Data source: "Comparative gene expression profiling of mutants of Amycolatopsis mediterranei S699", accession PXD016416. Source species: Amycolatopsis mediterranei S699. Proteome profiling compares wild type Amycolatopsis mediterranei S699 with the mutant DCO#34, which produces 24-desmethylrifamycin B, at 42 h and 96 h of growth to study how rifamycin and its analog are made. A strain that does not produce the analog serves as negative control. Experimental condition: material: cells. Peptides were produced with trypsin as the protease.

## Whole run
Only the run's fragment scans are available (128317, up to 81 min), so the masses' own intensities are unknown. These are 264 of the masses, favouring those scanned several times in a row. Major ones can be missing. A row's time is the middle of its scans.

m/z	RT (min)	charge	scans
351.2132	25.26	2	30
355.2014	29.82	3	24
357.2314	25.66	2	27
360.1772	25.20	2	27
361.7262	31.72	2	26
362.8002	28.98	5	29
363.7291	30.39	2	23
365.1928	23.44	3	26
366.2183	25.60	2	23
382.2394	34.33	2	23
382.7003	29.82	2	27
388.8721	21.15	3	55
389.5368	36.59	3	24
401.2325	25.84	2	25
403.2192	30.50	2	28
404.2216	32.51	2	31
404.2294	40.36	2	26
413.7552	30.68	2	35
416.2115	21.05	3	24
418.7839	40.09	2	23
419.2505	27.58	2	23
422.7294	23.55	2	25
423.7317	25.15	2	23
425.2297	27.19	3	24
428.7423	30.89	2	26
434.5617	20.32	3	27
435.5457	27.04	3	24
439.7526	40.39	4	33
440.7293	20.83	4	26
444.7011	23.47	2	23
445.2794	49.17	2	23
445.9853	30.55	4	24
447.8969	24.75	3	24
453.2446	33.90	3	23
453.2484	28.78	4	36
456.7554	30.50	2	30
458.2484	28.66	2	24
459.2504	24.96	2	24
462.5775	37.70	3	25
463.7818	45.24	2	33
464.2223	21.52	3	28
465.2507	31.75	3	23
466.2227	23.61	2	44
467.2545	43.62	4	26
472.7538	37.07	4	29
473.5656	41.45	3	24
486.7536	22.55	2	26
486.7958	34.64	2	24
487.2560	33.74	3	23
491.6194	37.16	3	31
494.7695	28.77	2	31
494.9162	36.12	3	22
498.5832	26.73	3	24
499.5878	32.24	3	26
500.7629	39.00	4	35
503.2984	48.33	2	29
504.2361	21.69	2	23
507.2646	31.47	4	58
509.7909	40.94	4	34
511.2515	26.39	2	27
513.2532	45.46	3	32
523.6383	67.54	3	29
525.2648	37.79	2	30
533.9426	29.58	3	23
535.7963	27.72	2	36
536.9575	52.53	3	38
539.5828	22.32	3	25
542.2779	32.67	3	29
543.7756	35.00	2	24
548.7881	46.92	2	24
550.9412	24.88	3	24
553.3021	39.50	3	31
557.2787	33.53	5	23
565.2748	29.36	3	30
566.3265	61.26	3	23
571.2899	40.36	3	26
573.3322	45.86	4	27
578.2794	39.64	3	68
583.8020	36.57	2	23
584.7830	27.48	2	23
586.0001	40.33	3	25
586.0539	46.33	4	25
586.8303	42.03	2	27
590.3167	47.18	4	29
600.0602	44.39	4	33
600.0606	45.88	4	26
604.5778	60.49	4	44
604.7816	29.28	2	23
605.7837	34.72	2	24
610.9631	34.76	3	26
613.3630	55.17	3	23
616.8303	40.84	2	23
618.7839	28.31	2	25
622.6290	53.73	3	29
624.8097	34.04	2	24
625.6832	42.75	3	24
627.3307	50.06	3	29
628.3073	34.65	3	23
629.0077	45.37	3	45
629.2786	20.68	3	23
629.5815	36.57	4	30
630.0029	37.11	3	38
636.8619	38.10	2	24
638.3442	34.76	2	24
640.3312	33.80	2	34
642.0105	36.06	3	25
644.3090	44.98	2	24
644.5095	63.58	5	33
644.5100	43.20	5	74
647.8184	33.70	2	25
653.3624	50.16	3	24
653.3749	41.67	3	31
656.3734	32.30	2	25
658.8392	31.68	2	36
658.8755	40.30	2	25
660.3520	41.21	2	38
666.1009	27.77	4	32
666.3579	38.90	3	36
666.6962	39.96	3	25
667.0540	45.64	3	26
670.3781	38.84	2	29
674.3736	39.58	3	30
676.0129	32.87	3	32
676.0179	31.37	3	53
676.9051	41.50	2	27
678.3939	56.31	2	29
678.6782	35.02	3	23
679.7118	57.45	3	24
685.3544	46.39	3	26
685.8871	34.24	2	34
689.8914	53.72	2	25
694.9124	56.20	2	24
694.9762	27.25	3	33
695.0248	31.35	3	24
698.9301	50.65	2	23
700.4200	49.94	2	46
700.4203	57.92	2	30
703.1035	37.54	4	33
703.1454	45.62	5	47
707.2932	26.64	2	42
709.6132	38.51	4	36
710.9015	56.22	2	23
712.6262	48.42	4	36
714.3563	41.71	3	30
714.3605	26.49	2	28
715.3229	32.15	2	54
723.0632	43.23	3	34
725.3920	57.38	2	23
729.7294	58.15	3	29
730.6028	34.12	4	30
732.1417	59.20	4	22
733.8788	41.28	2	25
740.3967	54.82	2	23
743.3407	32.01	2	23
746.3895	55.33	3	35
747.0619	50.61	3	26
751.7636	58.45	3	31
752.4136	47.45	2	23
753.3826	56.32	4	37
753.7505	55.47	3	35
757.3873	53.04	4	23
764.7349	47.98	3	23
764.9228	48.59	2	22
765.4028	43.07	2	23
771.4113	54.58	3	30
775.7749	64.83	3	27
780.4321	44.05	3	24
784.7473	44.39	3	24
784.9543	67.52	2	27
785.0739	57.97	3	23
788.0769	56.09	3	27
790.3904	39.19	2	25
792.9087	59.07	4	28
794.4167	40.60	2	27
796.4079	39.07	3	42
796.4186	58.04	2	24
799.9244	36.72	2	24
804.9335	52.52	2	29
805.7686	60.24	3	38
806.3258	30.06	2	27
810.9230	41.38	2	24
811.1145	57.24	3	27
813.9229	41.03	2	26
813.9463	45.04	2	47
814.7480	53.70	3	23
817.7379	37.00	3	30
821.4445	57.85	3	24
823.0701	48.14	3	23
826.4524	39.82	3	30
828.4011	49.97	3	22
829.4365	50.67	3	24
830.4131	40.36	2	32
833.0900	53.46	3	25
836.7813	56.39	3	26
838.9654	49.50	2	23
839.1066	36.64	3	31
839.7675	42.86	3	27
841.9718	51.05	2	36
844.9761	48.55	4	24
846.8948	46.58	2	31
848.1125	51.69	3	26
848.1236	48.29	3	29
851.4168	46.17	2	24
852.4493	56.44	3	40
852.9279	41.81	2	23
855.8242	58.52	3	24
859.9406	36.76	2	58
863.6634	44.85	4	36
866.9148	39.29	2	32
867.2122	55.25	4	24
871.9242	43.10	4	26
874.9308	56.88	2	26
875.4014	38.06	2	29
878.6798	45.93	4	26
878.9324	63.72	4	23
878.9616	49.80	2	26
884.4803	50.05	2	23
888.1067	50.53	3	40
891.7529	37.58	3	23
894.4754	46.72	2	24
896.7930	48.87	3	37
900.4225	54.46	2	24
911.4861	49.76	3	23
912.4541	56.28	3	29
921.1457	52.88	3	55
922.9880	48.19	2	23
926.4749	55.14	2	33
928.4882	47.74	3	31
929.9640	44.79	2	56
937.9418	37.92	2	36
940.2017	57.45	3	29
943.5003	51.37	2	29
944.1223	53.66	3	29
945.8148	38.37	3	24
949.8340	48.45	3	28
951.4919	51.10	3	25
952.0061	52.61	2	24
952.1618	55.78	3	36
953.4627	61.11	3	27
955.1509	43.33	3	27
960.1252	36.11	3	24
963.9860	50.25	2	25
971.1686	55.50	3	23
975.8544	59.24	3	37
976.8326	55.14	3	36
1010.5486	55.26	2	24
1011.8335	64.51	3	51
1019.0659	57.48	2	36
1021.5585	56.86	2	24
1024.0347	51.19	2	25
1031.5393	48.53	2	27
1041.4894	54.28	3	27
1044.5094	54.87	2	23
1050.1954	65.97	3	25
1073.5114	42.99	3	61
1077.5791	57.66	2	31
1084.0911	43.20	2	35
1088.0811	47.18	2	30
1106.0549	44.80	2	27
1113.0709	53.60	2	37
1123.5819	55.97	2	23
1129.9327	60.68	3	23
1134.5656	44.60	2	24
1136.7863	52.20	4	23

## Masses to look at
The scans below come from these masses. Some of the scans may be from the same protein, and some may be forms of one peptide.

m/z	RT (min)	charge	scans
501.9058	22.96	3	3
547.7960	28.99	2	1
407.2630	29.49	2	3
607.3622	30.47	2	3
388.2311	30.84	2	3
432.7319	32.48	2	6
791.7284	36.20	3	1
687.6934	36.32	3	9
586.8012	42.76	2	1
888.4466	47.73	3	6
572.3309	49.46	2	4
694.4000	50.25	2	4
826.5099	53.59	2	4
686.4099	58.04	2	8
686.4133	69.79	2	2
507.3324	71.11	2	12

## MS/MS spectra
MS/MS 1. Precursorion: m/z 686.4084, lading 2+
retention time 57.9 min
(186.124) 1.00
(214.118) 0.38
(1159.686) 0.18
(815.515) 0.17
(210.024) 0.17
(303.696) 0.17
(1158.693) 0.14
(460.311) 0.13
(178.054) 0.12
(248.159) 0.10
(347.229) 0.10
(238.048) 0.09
Identified fragments:
186.12	a2
214.12	b2
248.16	y2
347.23	y3
460.31	y4
815.52	y7
1158.69	y10
Peptide: NVTELLELLVTK [probable]
Protein: NAD(P) transhydrogenase subunit alpha part 1 (RAM_10625, A0A9R0NU36)

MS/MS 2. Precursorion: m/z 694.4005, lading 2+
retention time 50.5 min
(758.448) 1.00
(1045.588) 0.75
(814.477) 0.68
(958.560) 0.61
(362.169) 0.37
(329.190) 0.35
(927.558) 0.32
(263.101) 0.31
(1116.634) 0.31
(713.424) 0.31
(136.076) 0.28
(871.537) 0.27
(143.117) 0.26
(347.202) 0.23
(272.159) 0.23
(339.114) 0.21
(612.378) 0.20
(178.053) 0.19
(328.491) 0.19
Identified fragments:
263.10	b2
329.19	y3
362.17	b3
612.38	y6
713.42	y7
814.48	y8
927.56	y9
Peptide: FDVVITTALVPGR [confident]
Protein: NAD(P) transhydrogenase subunit alpha part 1 (RAM_10625, A0A9R0NU36)

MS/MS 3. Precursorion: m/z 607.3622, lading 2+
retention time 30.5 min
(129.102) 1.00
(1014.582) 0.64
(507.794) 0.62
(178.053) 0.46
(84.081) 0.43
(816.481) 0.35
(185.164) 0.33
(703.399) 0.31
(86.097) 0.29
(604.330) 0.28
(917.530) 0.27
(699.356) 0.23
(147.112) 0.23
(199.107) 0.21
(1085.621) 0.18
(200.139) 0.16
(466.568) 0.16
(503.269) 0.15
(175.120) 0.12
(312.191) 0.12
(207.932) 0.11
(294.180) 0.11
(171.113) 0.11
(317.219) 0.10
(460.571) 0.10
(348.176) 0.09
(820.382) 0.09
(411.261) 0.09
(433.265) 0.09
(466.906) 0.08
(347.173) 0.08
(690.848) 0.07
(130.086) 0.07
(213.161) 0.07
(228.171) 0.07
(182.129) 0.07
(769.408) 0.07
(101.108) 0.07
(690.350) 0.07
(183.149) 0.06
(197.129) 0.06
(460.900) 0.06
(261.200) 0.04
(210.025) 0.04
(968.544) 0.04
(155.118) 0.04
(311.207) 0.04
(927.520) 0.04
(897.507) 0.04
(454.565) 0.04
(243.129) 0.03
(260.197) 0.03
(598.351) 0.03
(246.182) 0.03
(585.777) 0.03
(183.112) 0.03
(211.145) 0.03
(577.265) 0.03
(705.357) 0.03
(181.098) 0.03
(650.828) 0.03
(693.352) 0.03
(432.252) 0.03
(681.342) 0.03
Identified fragments:
84.08	Imm-K-NH3
86.10	Imm-L/I
101.11	a1
129.10	y1-H2O
130.09	y1-NH3
147.11	y1
171.11	internal AV
181.10	internal PT-H2O
182.13	b2-H2O
183.11	b2-NH3
185.16	internal LV-CO
199.11	internal PT
200.14	b2
213.16	internal LV
228.17	y2-H2O
246.18	y2
294.18	internal PTL-H2O
312.19	internal PTL
317.22	y3
411.26	internal PTLV
432.25	y4
507.79	y10++
598.35	prec-H2O++
604.33	y6
703.40	y7
816.48	y8
897.51	b9
917.53	y9
968.54	b10
1014.58	y10
1085.62	y11
Peptide: KAPTLVTADAVK [confident]
Protein: NAD(P) transhydrogenase subunit alpha part 1 (RAM_10625, A0A9R0NU36)

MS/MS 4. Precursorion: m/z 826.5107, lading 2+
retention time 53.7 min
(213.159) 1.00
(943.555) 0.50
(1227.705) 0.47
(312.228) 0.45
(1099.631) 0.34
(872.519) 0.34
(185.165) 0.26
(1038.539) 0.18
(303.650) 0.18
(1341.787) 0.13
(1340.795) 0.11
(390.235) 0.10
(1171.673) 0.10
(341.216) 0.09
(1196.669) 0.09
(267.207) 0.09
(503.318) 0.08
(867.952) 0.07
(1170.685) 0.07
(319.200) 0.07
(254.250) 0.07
Identified fragments:
185.17	a2
213.16	b2
312.23	b3
319.20	y3
341.22	internal VLGA
390.24	y4
503.32	y5
872.52	y9
943.56	y10
1170.69	y13
1227.71	y14
1340.80	y15
1341.79	y15 isotope
Peptide: VLVLGAGVAGLQALATAK [confident]
Protein: NAD(P) transhydrogenase subunit alpha part 1 (RAM_10625, A0A9R0NU36)

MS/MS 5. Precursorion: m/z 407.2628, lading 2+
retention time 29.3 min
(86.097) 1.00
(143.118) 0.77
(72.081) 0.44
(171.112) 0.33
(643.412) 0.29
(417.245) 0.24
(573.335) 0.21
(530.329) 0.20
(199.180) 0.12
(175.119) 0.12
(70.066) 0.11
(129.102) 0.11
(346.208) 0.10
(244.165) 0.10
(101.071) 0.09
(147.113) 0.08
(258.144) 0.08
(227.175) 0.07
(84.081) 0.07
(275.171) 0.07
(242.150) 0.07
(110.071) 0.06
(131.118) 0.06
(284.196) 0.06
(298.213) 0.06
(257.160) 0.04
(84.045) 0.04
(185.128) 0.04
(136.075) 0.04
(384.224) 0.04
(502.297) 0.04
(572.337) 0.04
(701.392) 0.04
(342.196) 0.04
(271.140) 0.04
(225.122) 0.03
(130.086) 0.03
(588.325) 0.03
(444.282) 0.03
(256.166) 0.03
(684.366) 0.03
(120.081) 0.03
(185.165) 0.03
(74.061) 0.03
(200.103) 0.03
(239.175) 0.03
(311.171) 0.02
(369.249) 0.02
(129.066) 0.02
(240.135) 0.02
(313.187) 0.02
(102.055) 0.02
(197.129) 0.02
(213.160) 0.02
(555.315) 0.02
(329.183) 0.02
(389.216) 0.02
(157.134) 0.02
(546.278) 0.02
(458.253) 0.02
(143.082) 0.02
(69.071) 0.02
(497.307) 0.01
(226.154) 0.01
Identified fragments:
72.08	Imm-V
84.05	Imm-Q-NH3
84.08	Imm-K-NH3
86.10	Imm-L/I
101.07	Imm-Q
129.10	y1-H2O
130.09	y1-NH3
143.08	internal AA
143.12	a2
147.11	y1
157.13	internal LA-CO
171.11	b2
185.13	internal LA
185.17	internal VL-CO
199.18	internal LL-CO
200.10	internal AQ
213.16	internal VL
227.18	internal LL
256.17	internal LAA
257.16	y2-H2O
258.14	y2-NH3
271.14	internal AAQ
275.17	y2
284.20	b3
298.21	internal LLA
329.18	y3-NH3
346.21	y3
369.25	internal LLAA
384.22	internal LAAQ
417.25	y4
530.33	y5
643.41	y6
Peptide: AVLLAAQK [confident]
Protein: NAD(P) transhydrogenase subunit alpha part 1 (RAM_10625, A0A9R0NU36)
Likely co-fragmented peptide: IQALVDR/2 at m/z 407.74, with y1 175.12, b2 242.15, b3 313.19, y3 389.22, y4 502.30, y5 573.34, y6 701.39

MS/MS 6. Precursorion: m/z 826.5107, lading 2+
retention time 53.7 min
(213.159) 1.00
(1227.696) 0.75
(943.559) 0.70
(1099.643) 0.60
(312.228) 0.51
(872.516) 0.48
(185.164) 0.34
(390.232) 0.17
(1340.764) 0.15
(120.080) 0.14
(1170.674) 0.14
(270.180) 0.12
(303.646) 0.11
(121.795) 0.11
The same precursor as scan 4 and at about the same time. The peaks in common include that scan's b2, b3, y4, y9, y10, y13 and y14.
Identified fragments:
185.16	a2
213.16	b2
270.18	internal VLG
312.23	b3
390.23	y4
872.52	y9
943.56	y10
1099.64	y12
1170.67	y13
1227.70	y14
1340.76	y15
Peptide: VLVLGAGVAGLQALATAK [probable]
Protein: NAD(P) transhydrogenase subunit alpha part 1 (RAM_10625, A0A9R0NU36)

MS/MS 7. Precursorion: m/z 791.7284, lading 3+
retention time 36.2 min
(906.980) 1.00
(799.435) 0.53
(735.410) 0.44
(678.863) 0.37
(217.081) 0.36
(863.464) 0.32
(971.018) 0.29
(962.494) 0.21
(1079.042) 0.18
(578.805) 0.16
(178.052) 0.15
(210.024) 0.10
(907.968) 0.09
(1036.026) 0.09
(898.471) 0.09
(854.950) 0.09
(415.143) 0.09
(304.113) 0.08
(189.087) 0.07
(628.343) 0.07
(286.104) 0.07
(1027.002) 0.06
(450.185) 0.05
Identified fragments:
189.09	a2
217.08	b2
286.10	b3-H2O
304.11	b3
415.14	b4-H2O
578.81	y11++
628.34	y12++
678.86	y13++
735.41	y14++
799.44	y15++
854.95	y16-NH3++
863.46	y16++
898.47	y17-NH3++
906.98	y17++
962.49	y18-NH3++
971.02	y18++
1027.00	b20-NH3++
1079.04	y20++
Peptide: TDSEQSQQLTVGVVAESRPGER [probable]
Protein: NAD(P) transhydrogenase subunit alpha part 1 (RAM_10625, A0A9R0NU36)

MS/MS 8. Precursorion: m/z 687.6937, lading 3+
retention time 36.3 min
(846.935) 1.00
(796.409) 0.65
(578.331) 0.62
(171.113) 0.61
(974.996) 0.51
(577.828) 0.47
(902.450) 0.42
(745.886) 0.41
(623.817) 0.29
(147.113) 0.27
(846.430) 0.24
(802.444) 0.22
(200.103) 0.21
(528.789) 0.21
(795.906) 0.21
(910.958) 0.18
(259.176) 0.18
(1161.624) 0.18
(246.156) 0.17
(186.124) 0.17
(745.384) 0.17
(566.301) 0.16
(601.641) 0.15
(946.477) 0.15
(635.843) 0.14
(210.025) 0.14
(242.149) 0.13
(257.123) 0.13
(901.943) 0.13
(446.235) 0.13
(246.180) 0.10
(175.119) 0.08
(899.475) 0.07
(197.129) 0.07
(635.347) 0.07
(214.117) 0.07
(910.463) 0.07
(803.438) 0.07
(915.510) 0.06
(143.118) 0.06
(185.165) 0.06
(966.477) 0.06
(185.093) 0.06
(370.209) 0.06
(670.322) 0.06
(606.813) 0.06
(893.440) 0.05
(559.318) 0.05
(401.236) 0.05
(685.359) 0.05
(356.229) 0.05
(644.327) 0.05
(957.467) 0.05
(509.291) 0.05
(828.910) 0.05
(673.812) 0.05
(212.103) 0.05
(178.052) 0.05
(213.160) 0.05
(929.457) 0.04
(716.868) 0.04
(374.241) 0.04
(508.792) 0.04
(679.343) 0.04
Identified fragments:
143.12	a2
147.11	y1
171.11	b2
242.15	b3
246.18	y2
257.12	internal GAQ
356.23	y3-H2O
370.21	b4
374.24	y3
577.83	y10++
578.33	y10++ isotope
635.35	y11++
716.87	y12++
745.38	y13++
795.91	y14++
846.43	y15++
899.48	y8
901.94	y16-NH3++
910.46	y16++
Peptide: LGAQTTGYDVRPEVAEQVK [confident]
Protein: NAD(P) transhydrogenase subunit alpha part 1 (RAM_10625, A0A9R0NU36)

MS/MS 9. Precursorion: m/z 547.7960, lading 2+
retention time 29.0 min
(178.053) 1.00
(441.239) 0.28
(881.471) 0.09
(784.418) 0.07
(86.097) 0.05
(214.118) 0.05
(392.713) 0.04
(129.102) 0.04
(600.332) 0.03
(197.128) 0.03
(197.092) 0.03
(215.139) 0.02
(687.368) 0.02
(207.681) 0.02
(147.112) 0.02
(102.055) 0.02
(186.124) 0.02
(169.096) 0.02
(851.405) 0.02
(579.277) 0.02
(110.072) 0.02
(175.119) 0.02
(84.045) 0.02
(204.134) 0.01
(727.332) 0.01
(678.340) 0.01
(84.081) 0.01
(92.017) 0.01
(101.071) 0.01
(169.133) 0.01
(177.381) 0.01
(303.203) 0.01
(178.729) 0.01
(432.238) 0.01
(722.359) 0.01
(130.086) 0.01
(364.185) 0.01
Identified fragments:
84.05	Imm-E-H2O
84.08	Imm-K-NH3
102.06	Imm-E
129.10	y1-H2O
130.09	y1-NH3
147.11	y1
186.12	a2
197.09	b2-NH3
204.13	y2
214.12	b2
303.20	y3
392.71	y8++
441.24	y9++
579.28	internal PPSPAE
600.33	y6
687.37	y7
784.42	y8
881.47	y9
Peptide: VNPPSPAEVGK [confident]
Protein: NAD(P) transhydrogenase subunit alpha part 1 (RAM_10625, A0A9R0NU36)

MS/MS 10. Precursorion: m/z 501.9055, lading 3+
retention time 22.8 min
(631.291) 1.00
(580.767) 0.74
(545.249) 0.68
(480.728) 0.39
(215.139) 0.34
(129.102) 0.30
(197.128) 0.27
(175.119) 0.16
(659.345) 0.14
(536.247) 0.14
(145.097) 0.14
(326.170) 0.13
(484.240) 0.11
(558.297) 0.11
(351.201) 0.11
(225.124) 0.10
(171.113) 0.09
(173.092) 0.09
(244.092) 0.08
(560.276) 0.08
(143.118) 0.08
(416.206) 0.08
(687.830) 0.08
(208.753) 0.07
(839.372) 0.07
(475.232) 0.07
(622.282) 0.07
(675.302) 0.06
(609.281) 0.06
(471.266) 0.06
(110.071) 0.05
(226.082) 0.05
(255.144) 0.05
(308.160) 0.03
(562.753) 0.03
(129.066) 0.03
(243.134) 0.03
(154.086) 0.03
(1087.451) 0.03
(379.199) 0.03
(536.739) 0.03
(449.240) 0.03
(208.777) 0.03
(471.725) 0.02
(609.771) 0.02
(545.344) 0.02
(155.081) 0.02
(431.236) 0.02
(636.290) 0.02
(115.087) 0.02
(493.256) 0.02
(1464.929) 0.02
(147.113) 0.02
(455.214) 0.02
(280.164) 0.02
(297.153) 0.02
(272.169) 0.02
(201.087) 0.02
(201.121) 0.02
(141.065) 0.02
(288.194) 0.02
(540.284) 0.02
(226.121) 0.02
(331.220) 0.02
Identified fragments:
145.10	internal TA-CO
155.08	internal TA-H2O
173.09	internal TA
175.12	y1
201.09	internal AE
215.14	a2
225.12	b2-H2O
243.13	b2
326.17	b3-H2O
416.21	y6++
431.24	y3
471.73	y7-H2O++
480.73	y7++
536.25	y8-H2O++
536.74	y8-NH3++
545.25	y8++
560.28	y4
580.77	y9++
622.28	y10-H2O++
631.29	y10++
675.30	y5
687.83	y11++
Peptide: ELTAEERDEQQR [confident]
Protein: NAD(P) transhydrogenase subunit alpha part 1 (RAM_10625, A0A9R0NU36)

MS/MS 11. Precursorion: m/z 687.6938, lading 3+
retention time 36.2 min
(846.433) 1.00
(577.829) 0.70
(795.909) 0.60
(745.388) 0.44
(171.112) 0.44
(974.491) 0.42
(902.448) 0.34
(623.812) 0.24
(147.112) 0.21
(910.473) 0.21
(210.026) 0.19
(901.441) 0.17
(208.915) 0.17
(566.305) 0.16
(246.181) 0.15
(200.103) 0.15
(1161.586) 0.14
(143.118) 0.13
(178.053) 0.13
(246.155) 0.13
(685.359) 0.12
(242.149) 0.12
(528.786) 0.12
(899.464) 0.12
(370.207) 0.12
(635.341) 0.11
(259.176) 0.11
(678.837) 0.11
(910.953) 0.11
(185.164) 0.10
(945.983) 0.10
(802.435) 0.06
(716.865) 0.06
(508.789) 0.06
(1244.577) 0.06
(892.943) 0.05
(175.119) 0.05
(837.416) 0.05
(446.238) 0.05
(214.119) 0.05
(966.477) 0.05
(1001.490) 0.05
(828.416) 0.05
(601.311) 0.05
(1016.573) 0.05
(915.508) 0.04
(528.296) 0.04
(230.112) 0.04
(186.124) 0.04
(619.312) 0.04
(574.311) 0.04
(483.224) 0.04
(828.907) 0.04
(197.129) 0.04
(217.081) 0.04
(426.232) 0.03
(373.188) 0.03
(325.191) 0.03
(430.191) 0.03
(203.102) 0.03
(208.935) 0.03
Same precursor as scan 8 and at about the same time. The peaks in common include that scan's y2, y10++, y11++, y12++, y13++, y14++, y15++ and y16++.
Identified fragments:
143.12	a2
147.11	y1
171.11	b2
200.10	internal AQ
203.10	internal TT
230.11	internal QT
242.15	b3
246.18	y2
370.21	b4
528.30	y9++
574.31	y5
577.83	y10++
635.34	y11++
716.87	y12++
745.39	y13++
795.91	y14++
802.44	y7
837.42	y15-H2O++
846.43	y15++
910.47	y16++
945.98	y17++
974.49	y18++
Peptide: LGAQTTGYDVRPEVAEQVK [confident]
Protein: NAD(P) transhydrogenase subunit alpha part 1 (RAM_10625, A0A9R0NU36)

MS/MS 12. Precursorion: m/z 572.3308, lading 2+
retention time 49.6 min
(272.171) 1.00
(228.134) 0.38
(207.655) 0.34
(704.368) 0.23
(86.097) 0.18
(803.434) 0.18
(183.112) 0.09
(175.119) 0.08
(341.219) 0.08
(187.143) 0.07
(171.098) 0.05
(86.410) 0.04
Identified fragments:
86.10	Imm-L/I
175.12	y1
228.13	b3
272.17	y2
341.22	b4
704.37	y6
803.43	y7
Peptide: GAVLVGFLDPR [confident]
Protein: NAD(P) transhydrogenase subunit alpha part 1 (RAM_10625, A0A9R0NU36)

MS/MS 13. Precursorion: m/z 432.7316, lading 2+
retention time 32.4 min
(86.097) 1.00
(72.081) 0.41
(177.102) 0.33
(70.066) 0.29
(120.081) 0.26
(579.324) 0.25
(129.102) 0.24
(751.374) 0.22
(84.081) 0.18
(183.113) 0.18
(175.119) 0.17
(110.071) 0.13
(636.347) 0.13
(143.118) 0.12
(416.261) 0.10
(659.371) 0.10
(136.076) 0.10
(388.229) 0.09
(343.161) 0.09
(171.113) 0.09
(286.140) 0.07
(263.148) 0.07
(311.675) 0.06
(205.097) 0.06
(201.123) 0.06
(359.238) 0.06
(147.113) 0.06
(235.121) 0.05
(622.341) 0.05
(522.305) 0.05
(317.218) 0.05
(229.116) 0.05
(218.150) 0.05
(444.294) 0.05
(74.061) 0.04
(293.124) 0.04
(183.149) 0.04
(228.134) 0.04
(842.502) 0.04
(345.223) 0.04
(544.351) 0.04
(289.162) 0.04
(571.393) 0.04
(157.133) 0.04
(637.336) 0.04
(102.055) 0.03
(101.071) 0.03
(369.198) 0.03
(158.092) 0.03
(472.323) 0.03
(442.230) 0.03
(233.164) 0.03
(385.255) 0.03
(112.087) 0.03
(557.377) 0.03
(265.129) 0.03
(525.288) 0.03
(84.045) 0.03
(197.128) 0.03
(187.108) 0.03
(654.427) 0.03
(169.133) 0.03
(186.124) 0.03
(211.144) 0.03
Identified fragments:
86.10	Imm-L/I
112.09	Imm-R-NH3
136.08	Imm-Y
143.12	a2
158.09	y1-NH3
171.11	b2
175.12	y1
228.13	b3
286.14	internal GDL
343.16	b4
522.31	y4
637.34	y5
751.37	y7
Peptide: LGGDLAYR [probable]; or AGVDALYR [unlikely]
Another sequence also explains some of the peaks.
Protein: Galactosyltransferase C-terminal domain-containing protein (RAM_40865, A0A9R0P5I5)
Likely co-fragmented peptide: KVFLADPHVGGR/3 at m/z 432.58, with y3 289.16, y4 388.23, y5 525.29, y6 622.34

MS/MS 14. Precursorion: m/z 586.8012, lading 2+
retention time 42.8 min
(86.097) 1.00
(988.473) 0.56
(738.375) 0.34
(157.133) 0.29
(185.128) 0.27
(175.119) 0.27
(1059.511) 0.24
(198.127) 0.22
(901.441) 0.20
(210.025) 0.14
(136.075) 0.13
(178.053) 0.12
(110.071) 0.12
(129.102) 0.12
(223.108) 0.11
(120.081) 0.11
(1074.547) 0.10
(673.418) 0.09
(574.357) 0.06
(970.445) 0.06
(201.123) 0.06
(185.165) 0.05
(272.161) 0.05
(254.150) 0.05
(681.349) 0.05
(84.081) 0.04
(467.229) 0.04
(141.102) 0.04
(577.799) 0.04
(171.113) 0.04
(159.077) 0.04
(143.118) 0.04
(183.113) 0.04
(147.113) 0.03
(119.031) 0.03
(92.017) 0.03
Identified fragments:
86.10	Imm-L/I
136.08	Imm-Y
157.13	a2
159.08	internal AS
175.12	y1
185.13	b2
254.15	b3-H2O
272.16	b3
467.23	y3
577.80	prec-H2O++
681.35	y5
738.38	y6
901.44	y7
988.47	y8
1059.51	y9
Peptide: IASYGTLYER [confident]
Protein: RNA polymerase sigma factor (RAM_05030, A0A9R0NRT7)

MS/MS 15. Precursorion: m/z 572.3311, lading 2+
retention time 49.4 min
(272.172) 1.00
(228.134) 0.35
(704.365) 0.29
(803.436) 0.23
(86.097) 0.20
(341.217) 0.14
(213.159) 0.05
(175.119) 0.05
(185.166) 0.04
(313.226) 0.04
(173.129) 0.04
The same precursor as scan 12 and at about the same time. Shared peaks include that scan's b3, b4, y1, y2, y6 and y7.
Identified fragments:
86.10	Imm-L/I
175.12	y1
185.17	internal VL-CO
213.16	internal VL
228.13	b3
272.17	y2
341.22	b4
704.37	y6
803.44	y7
Peptide: GAVLVGFLDPR [confident]
Protein: NAD(P) transhydrogenase subunit alpha part 1 (RAM_10625, A0A9R0NU36)

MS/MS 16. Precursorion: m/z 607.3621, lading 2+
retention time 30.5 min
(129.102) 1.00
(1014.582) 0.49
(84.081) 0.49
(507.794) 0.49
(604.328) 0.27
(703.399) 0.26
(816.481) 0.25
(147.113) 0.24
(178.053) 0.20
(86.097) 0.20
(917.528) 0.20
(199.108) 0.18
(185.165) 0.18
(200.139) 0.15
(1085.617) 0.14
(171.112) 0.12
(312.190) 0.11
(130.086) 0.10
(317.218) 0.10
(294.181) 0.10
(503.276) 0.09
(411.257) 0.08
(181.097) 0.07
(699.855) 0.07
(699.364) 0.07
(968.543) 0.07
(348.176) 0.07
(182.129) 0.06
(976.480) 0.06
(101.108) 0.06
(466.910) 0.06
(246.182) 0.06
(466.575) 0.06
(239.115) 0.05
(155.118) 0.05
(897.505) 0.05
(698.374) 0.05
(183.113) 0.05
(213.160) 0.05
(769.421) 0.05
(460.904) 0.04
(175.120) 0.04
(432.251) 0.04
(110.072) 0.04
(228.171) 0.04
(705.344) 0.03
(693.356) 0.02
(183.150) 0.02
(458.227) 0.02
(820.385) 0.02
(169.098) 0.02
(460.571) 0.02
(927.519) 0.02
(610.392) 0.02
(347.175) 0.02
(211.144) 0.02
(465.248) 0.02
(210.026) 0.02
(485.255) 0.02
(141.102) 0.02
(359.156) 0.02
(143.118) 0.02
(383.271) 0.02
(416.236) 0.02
Same precursor as scan 3 and at about the same time. The peaks in common include that scan's y3, y6, y7, y8, y9, y10, y10++ and y11.
Identified fragments:
84.08	Imm-K-NH3
86.10	Imm-L/I
101.11	a1
129.10	y1-H2O
130.09	y1-NH3
141.10	internal AP-CO
143.12	internal AV-CO
147.11	y1
169.10	internal AP
171.11	internal AV
181.10	internal PT-H2O
182.13	b2-H2O
183.11	b2-NH3
185.17	internal LV-CO
199.11	internal PT
200.14	b2
213.16	internal LV
228.17	y2-H2O
246.18	y2
294.18	internal PTL-H2O
312.19	internal PTL
317.22	y3
359.16	internal TADA
411.26	internal PTLV
507.79	y10++
604.33	y6
610.39	b6
703.40	y7
816.48	y8
897.51	b9
917.53	y9
968.54	b10
1014.58	y10
1085.62	y11
Peptide: KAPTLVTADAVK [confident]
Protein: NAD(P) transhydrogenase subunit alpha part 1 (RAM_10625, A0A9R0NU36)

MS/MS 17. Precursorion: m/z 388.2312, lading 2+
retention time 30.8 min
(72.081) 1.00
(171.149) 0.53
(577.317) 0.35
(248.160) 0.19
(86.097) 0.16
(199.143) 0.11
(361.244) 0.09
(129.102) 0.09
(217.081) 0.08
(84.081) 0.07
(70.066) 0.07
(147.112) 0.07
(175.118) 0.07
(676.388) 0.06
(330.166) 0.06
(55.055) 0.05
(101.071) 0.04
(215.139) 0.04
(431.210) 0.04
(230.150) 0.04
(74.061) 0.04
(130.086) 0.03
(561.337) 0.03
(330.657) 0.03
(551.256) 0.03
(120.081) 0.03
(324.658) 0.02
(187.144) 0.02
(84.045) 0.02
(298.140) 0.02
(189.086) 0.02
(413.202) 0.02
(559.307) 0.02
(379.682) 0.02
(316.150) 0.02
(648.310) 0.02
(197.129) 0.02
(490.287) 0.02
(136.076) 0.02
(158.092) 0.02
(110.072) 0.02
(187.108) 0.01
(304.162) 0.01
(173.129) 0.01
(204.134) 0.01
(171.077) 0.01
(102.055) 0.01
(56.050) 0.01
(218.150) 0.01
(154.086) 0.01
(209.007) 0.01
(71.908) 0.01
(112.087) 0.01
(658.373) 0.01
Identified fragments:
74.06	Imm-T
84.05	Imm-E-H2O
84.08	Imm-K-NH3
86.10	Imm-L/I
102.06	Imm-E
129.10	y1-H2O
130.09	y1-NH3
147.11	y1
187.14	a2
197.13	b2-H2O
215.14	b2
230.15	y2-H2O
248.16	y2
361.24	y3
Peptide: LTEAITK [possible]
Protein: NAD(P) transhydrogenase subunit alpha part 1 (RAM_10625, A0A9R0NU36), if the peptide is right

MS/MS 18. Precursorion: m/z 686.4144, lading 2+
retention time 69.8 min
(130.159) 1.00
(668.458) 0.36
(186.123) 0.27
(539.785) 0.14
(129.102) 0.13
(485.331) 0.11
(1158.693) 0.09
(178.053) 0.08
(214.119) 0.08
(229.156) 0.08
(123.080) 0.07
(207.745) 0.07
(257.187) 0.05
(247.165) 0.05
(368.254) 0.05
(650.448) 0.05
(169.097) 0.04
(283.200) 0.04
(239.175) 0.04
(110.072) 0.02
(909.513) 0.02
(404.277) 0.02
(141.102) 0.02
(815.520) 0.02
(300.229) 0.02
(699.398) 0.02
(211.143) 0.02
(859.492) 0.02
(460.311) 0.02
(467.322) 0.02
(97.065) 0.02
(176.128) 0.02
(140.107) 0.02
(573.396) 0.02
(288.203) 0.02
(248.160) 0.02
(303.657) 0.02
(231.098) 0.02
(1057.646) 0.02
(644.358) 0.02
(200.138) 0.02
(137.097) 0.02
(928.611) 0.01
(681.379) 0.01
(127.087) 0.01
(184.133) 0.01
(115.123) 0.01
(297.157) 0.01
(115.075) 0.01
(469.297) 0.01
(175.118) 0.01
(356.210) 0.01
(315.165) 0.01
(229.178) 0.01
The same precursor as scan 1, but 12 min later. Shared peaks include scan 1's b2, y2, y4, y7 and y10.
Identified fragments:
129.10	y1-H2O
186.12	a2
214.12	b2
248.16	y2
297.16	b3-H2O
315.17	b3
460.31	y4
573.40	y5
815.52	y7
928.61	y8
1057.65	y9
1158.69	y10
Peptide: NVTELLELLVTK [probable]
Protein: NAD(P) transhydrogenase subunit alpha part 1 (RAM_10625, A0A9R0NU36)

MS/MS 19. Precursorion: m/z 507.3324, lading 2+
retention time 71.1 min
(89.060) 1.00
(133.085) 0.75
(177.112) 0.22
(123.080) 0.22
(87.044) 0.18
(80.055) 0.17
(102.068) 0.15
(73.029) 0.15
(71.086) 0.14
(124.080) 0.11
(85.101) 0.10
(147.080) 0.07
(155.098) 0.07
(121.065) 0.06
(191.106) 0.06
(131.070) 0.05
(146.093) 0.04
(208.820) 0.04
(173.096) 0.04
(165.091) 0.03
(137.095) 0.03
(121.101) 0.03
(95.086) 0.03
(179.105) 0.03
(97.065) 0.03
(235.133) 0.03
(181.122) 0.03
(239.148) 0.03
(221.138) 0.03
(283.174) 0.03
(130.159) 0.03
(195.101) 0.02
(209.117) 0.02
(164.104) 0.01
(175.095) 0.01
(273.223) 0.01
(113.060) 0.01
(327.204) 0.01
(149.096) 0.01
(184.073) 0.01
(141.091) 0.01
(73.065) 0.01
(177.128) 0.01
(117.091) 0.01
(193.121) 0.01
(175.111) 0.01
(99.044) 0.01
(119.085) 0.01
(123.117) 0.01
Identified fragments: none
Peptide: no peptide assigned

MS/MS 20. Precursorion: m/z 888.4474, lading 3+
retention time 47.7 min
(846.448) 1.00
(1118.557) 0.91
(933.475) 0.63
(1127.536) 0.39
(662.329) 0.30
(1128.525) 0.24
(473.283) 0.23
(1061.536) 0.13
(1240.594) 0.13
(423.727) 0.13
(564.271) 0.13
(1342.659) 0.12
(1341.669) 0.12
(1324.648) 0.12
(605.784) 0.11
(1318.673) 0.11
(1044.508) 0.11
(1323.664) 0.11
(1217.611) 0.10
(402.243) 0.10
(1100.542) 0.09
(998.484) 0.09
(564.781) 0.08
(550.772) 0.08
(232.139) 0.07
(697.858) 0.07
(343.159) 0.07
Identified fragments: none
Peptide: unassigned

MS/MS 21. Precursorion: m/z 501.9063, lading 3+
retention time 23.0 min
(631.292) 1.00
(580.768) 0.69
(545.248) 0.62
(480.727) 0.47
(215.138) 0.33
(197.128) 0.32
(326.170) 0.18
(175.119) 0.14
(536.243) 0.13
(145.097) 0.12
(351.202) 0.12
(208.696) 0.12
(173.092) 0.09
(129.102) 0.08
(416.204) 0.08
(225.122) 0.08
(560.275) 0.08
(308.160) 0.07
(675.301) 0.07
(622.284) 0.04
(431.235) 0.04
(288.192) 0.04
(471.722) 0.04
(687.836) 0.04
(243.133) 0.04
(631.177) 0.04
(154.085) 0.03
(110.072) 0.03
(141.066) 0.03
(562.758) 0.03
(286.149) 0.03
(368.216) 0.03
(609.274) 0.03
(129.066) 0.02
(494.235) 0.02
Same precursor as scan 10 and at about the same time. Shared peaks include scan 10's y4, y5, y6++, y7++, y8++, y9++, y10++ and y11++.
Identified fragments:
145.10	internal TA-CO
173.09	internal TA
175.12	y1
215.14	a2
225.12	b2-H2O
243.13	b2
286.15	y2-NH3
326.17	b3-H2O
416.20	y6++
431.24	y3
471.72	y7-H2O++
480.73	y7++
536.24	y8-H2O++
545.25	y8++
560.28	y4
580.77	y9++
622.28	y10-H2O++
631.29	y10++
675.30	y5
687.84	y11++
Peptide: ELTAEERDEQQR [confident]
Protein: NAD(P) transhydrogenase subunit alpha part 1 (RAM_10625, A0A9R0NU36)

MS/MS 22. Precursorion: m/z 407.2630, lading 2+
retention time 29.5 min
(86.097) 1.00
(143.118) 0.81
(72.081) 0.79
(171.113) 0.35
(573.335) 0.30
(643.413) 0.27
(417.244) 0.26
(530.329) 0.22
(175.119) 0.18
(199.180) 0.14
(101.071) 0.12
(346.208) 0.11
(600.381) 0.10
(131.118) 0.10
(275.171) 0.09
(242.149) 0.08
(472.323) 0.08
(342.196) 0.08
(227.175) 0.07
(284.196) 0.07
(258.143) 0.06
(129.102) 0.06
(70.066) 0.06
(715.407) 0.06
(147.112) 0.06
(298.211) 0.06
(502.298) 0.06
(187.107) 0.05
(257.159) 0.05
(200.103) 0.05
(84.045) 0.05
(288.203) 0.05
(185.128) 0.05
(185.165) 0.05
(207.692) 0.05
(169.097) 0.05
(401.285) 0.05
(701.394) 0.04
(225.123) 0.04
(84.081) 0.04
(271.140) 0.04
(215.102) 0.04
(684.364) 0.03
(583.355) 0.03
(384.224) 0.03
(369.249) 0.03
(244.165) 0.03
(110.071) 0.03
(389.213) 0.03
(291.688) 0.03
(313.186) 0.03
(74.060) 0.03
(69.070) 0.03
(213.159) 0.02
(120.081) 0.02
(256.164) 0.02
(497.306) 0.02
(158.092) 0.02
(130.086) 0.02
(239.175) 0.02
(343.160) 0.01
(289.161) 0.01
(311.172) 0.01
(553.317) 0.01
The same precursor as scan 5 and at about the same time. Recurring here: that scan's b2, b3, y1, y2, y3, y4, y5 and y6.
Identified fragments:
72.08	Imm-V
84.05	Imm-Q-NH3
84.08	Imm-K-NH3
86.10	Imm-L/I
101.07	Imm-Q
129.10	y1-H2O
130.09	y1-NH3
143.12	a2
147.11	y1
171.11	b2
185.13	internal LA
185.17	internal VL-CO
199.18	internal LL-CO
200.10	internal AQ
213.16	internal VL
227.18	internal LL
256.16	internal LAA
257.16	y2-H2O
258.14	y2-NH3
271.14	internal AAQ
275.17	y2
284.20	b3
298.21	internal LLA
346.21	y3
369.25	internal LLAA
384.22	internal LAAQ
417.24	y4
530.33	y5
643.41	y6
Peptide: AVLLAAQK [confident]
Protein: NAD(P) transhydrogenase subunit alpha part 1 (RAM_10625, A0A9R0NU36)
Likely co-fragmented peptide: IQALVDR/2 at m/z 407.74, with y1 175.12, b2 242.15, b3 313.19, y3 389.21, y4 502.30, y5 573.34, y6 701.39

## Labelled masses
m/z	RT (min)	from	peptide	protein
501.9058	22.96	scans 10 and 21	ELTAEERDEQQR	NAD(P) transhydrogenase subunit alpha part 1 (A0A9R0NU36)
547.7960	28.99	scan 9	VNPPSPAEVGK	NAD(P) transhydrogenase subunit alpha part 1 (A0A9R0NU36)
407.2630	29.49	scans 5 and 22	AVLLAAQK	NAD(P) transhydrogenase subunit alpha part 1 (A0A9R0NU36)
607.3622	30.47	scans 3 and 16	KAPTLVTADAVK	NAD(P) transhydrogenase subunit alpha part 1 (A0A9R0NU36)
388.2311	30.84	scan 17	LTEAITK (uncertain)	NAD(P) transhydrogenase subunit alpha part 1 (A0A9R0NU36), if the peptide is right
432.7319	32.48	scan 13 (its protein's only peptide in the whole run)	LGGDLAYR	Galactosyltransferase C-terminal domain-containing protein (A0A9R0P5I5) (rests on one peptide)
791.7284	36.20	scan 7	TDSEQSQQLTVGVVAESRPGER	NAD(P) transhydrogenase subunit alpha part 1 (A0A9R0NU36)
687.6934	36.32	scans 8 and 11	LGAQTTGYDVRPEVAEQVK	NAD(P) transhydrogenase subunit alpha part 1 (A0A9R0NU36)
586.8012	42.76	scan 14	IASYGTLYER	RNA polymerase sigma factor (A0A9R0NRT7)
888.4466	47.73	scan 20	no label	-
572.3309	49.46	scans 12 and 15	GAVLVGFLDPR	NAD(P) transhydrogenase subunit alpha part 1 (A0A9R0NU36)
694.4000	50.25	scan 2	FDVVITTALVPGR	NAD(P) transhydrogenase subunit alpha part 1 (A0A9R0NU36)
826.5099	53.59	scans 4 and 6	VLVLGAGVAGLQALATAK	NAD(P) transhydrogenase subunit alpha part 1 (A0A9R0NU36)
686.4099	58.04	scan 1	NVTELLELLVTK	NAD(P) transhydrogenase subunit alpha part 1 (A0A9R0NU36)
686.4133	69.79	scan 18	NVTELLELLVTK	NAD(P) transhydrogenase subunit alpha part 1 (A0A9R0NU36)
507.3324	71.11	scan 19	no label	-

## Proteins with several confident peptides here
- Scans 1, 2, 3, 4, 5, 6, 7, 8, 9, 10, 11, 12, 15, 16, 18, 21 and 22: 10 peptides of NAD(P) transhydrogenase subunit alpha part 1 (RAM_10625, A0A9R0NU36). These scans cover residues 2-23, 78-88, 92-102, 147-154, 174-191, 193-211, 233-244, 253-277 and 333-344 of its 370 residues. Scan 17 may belong here too.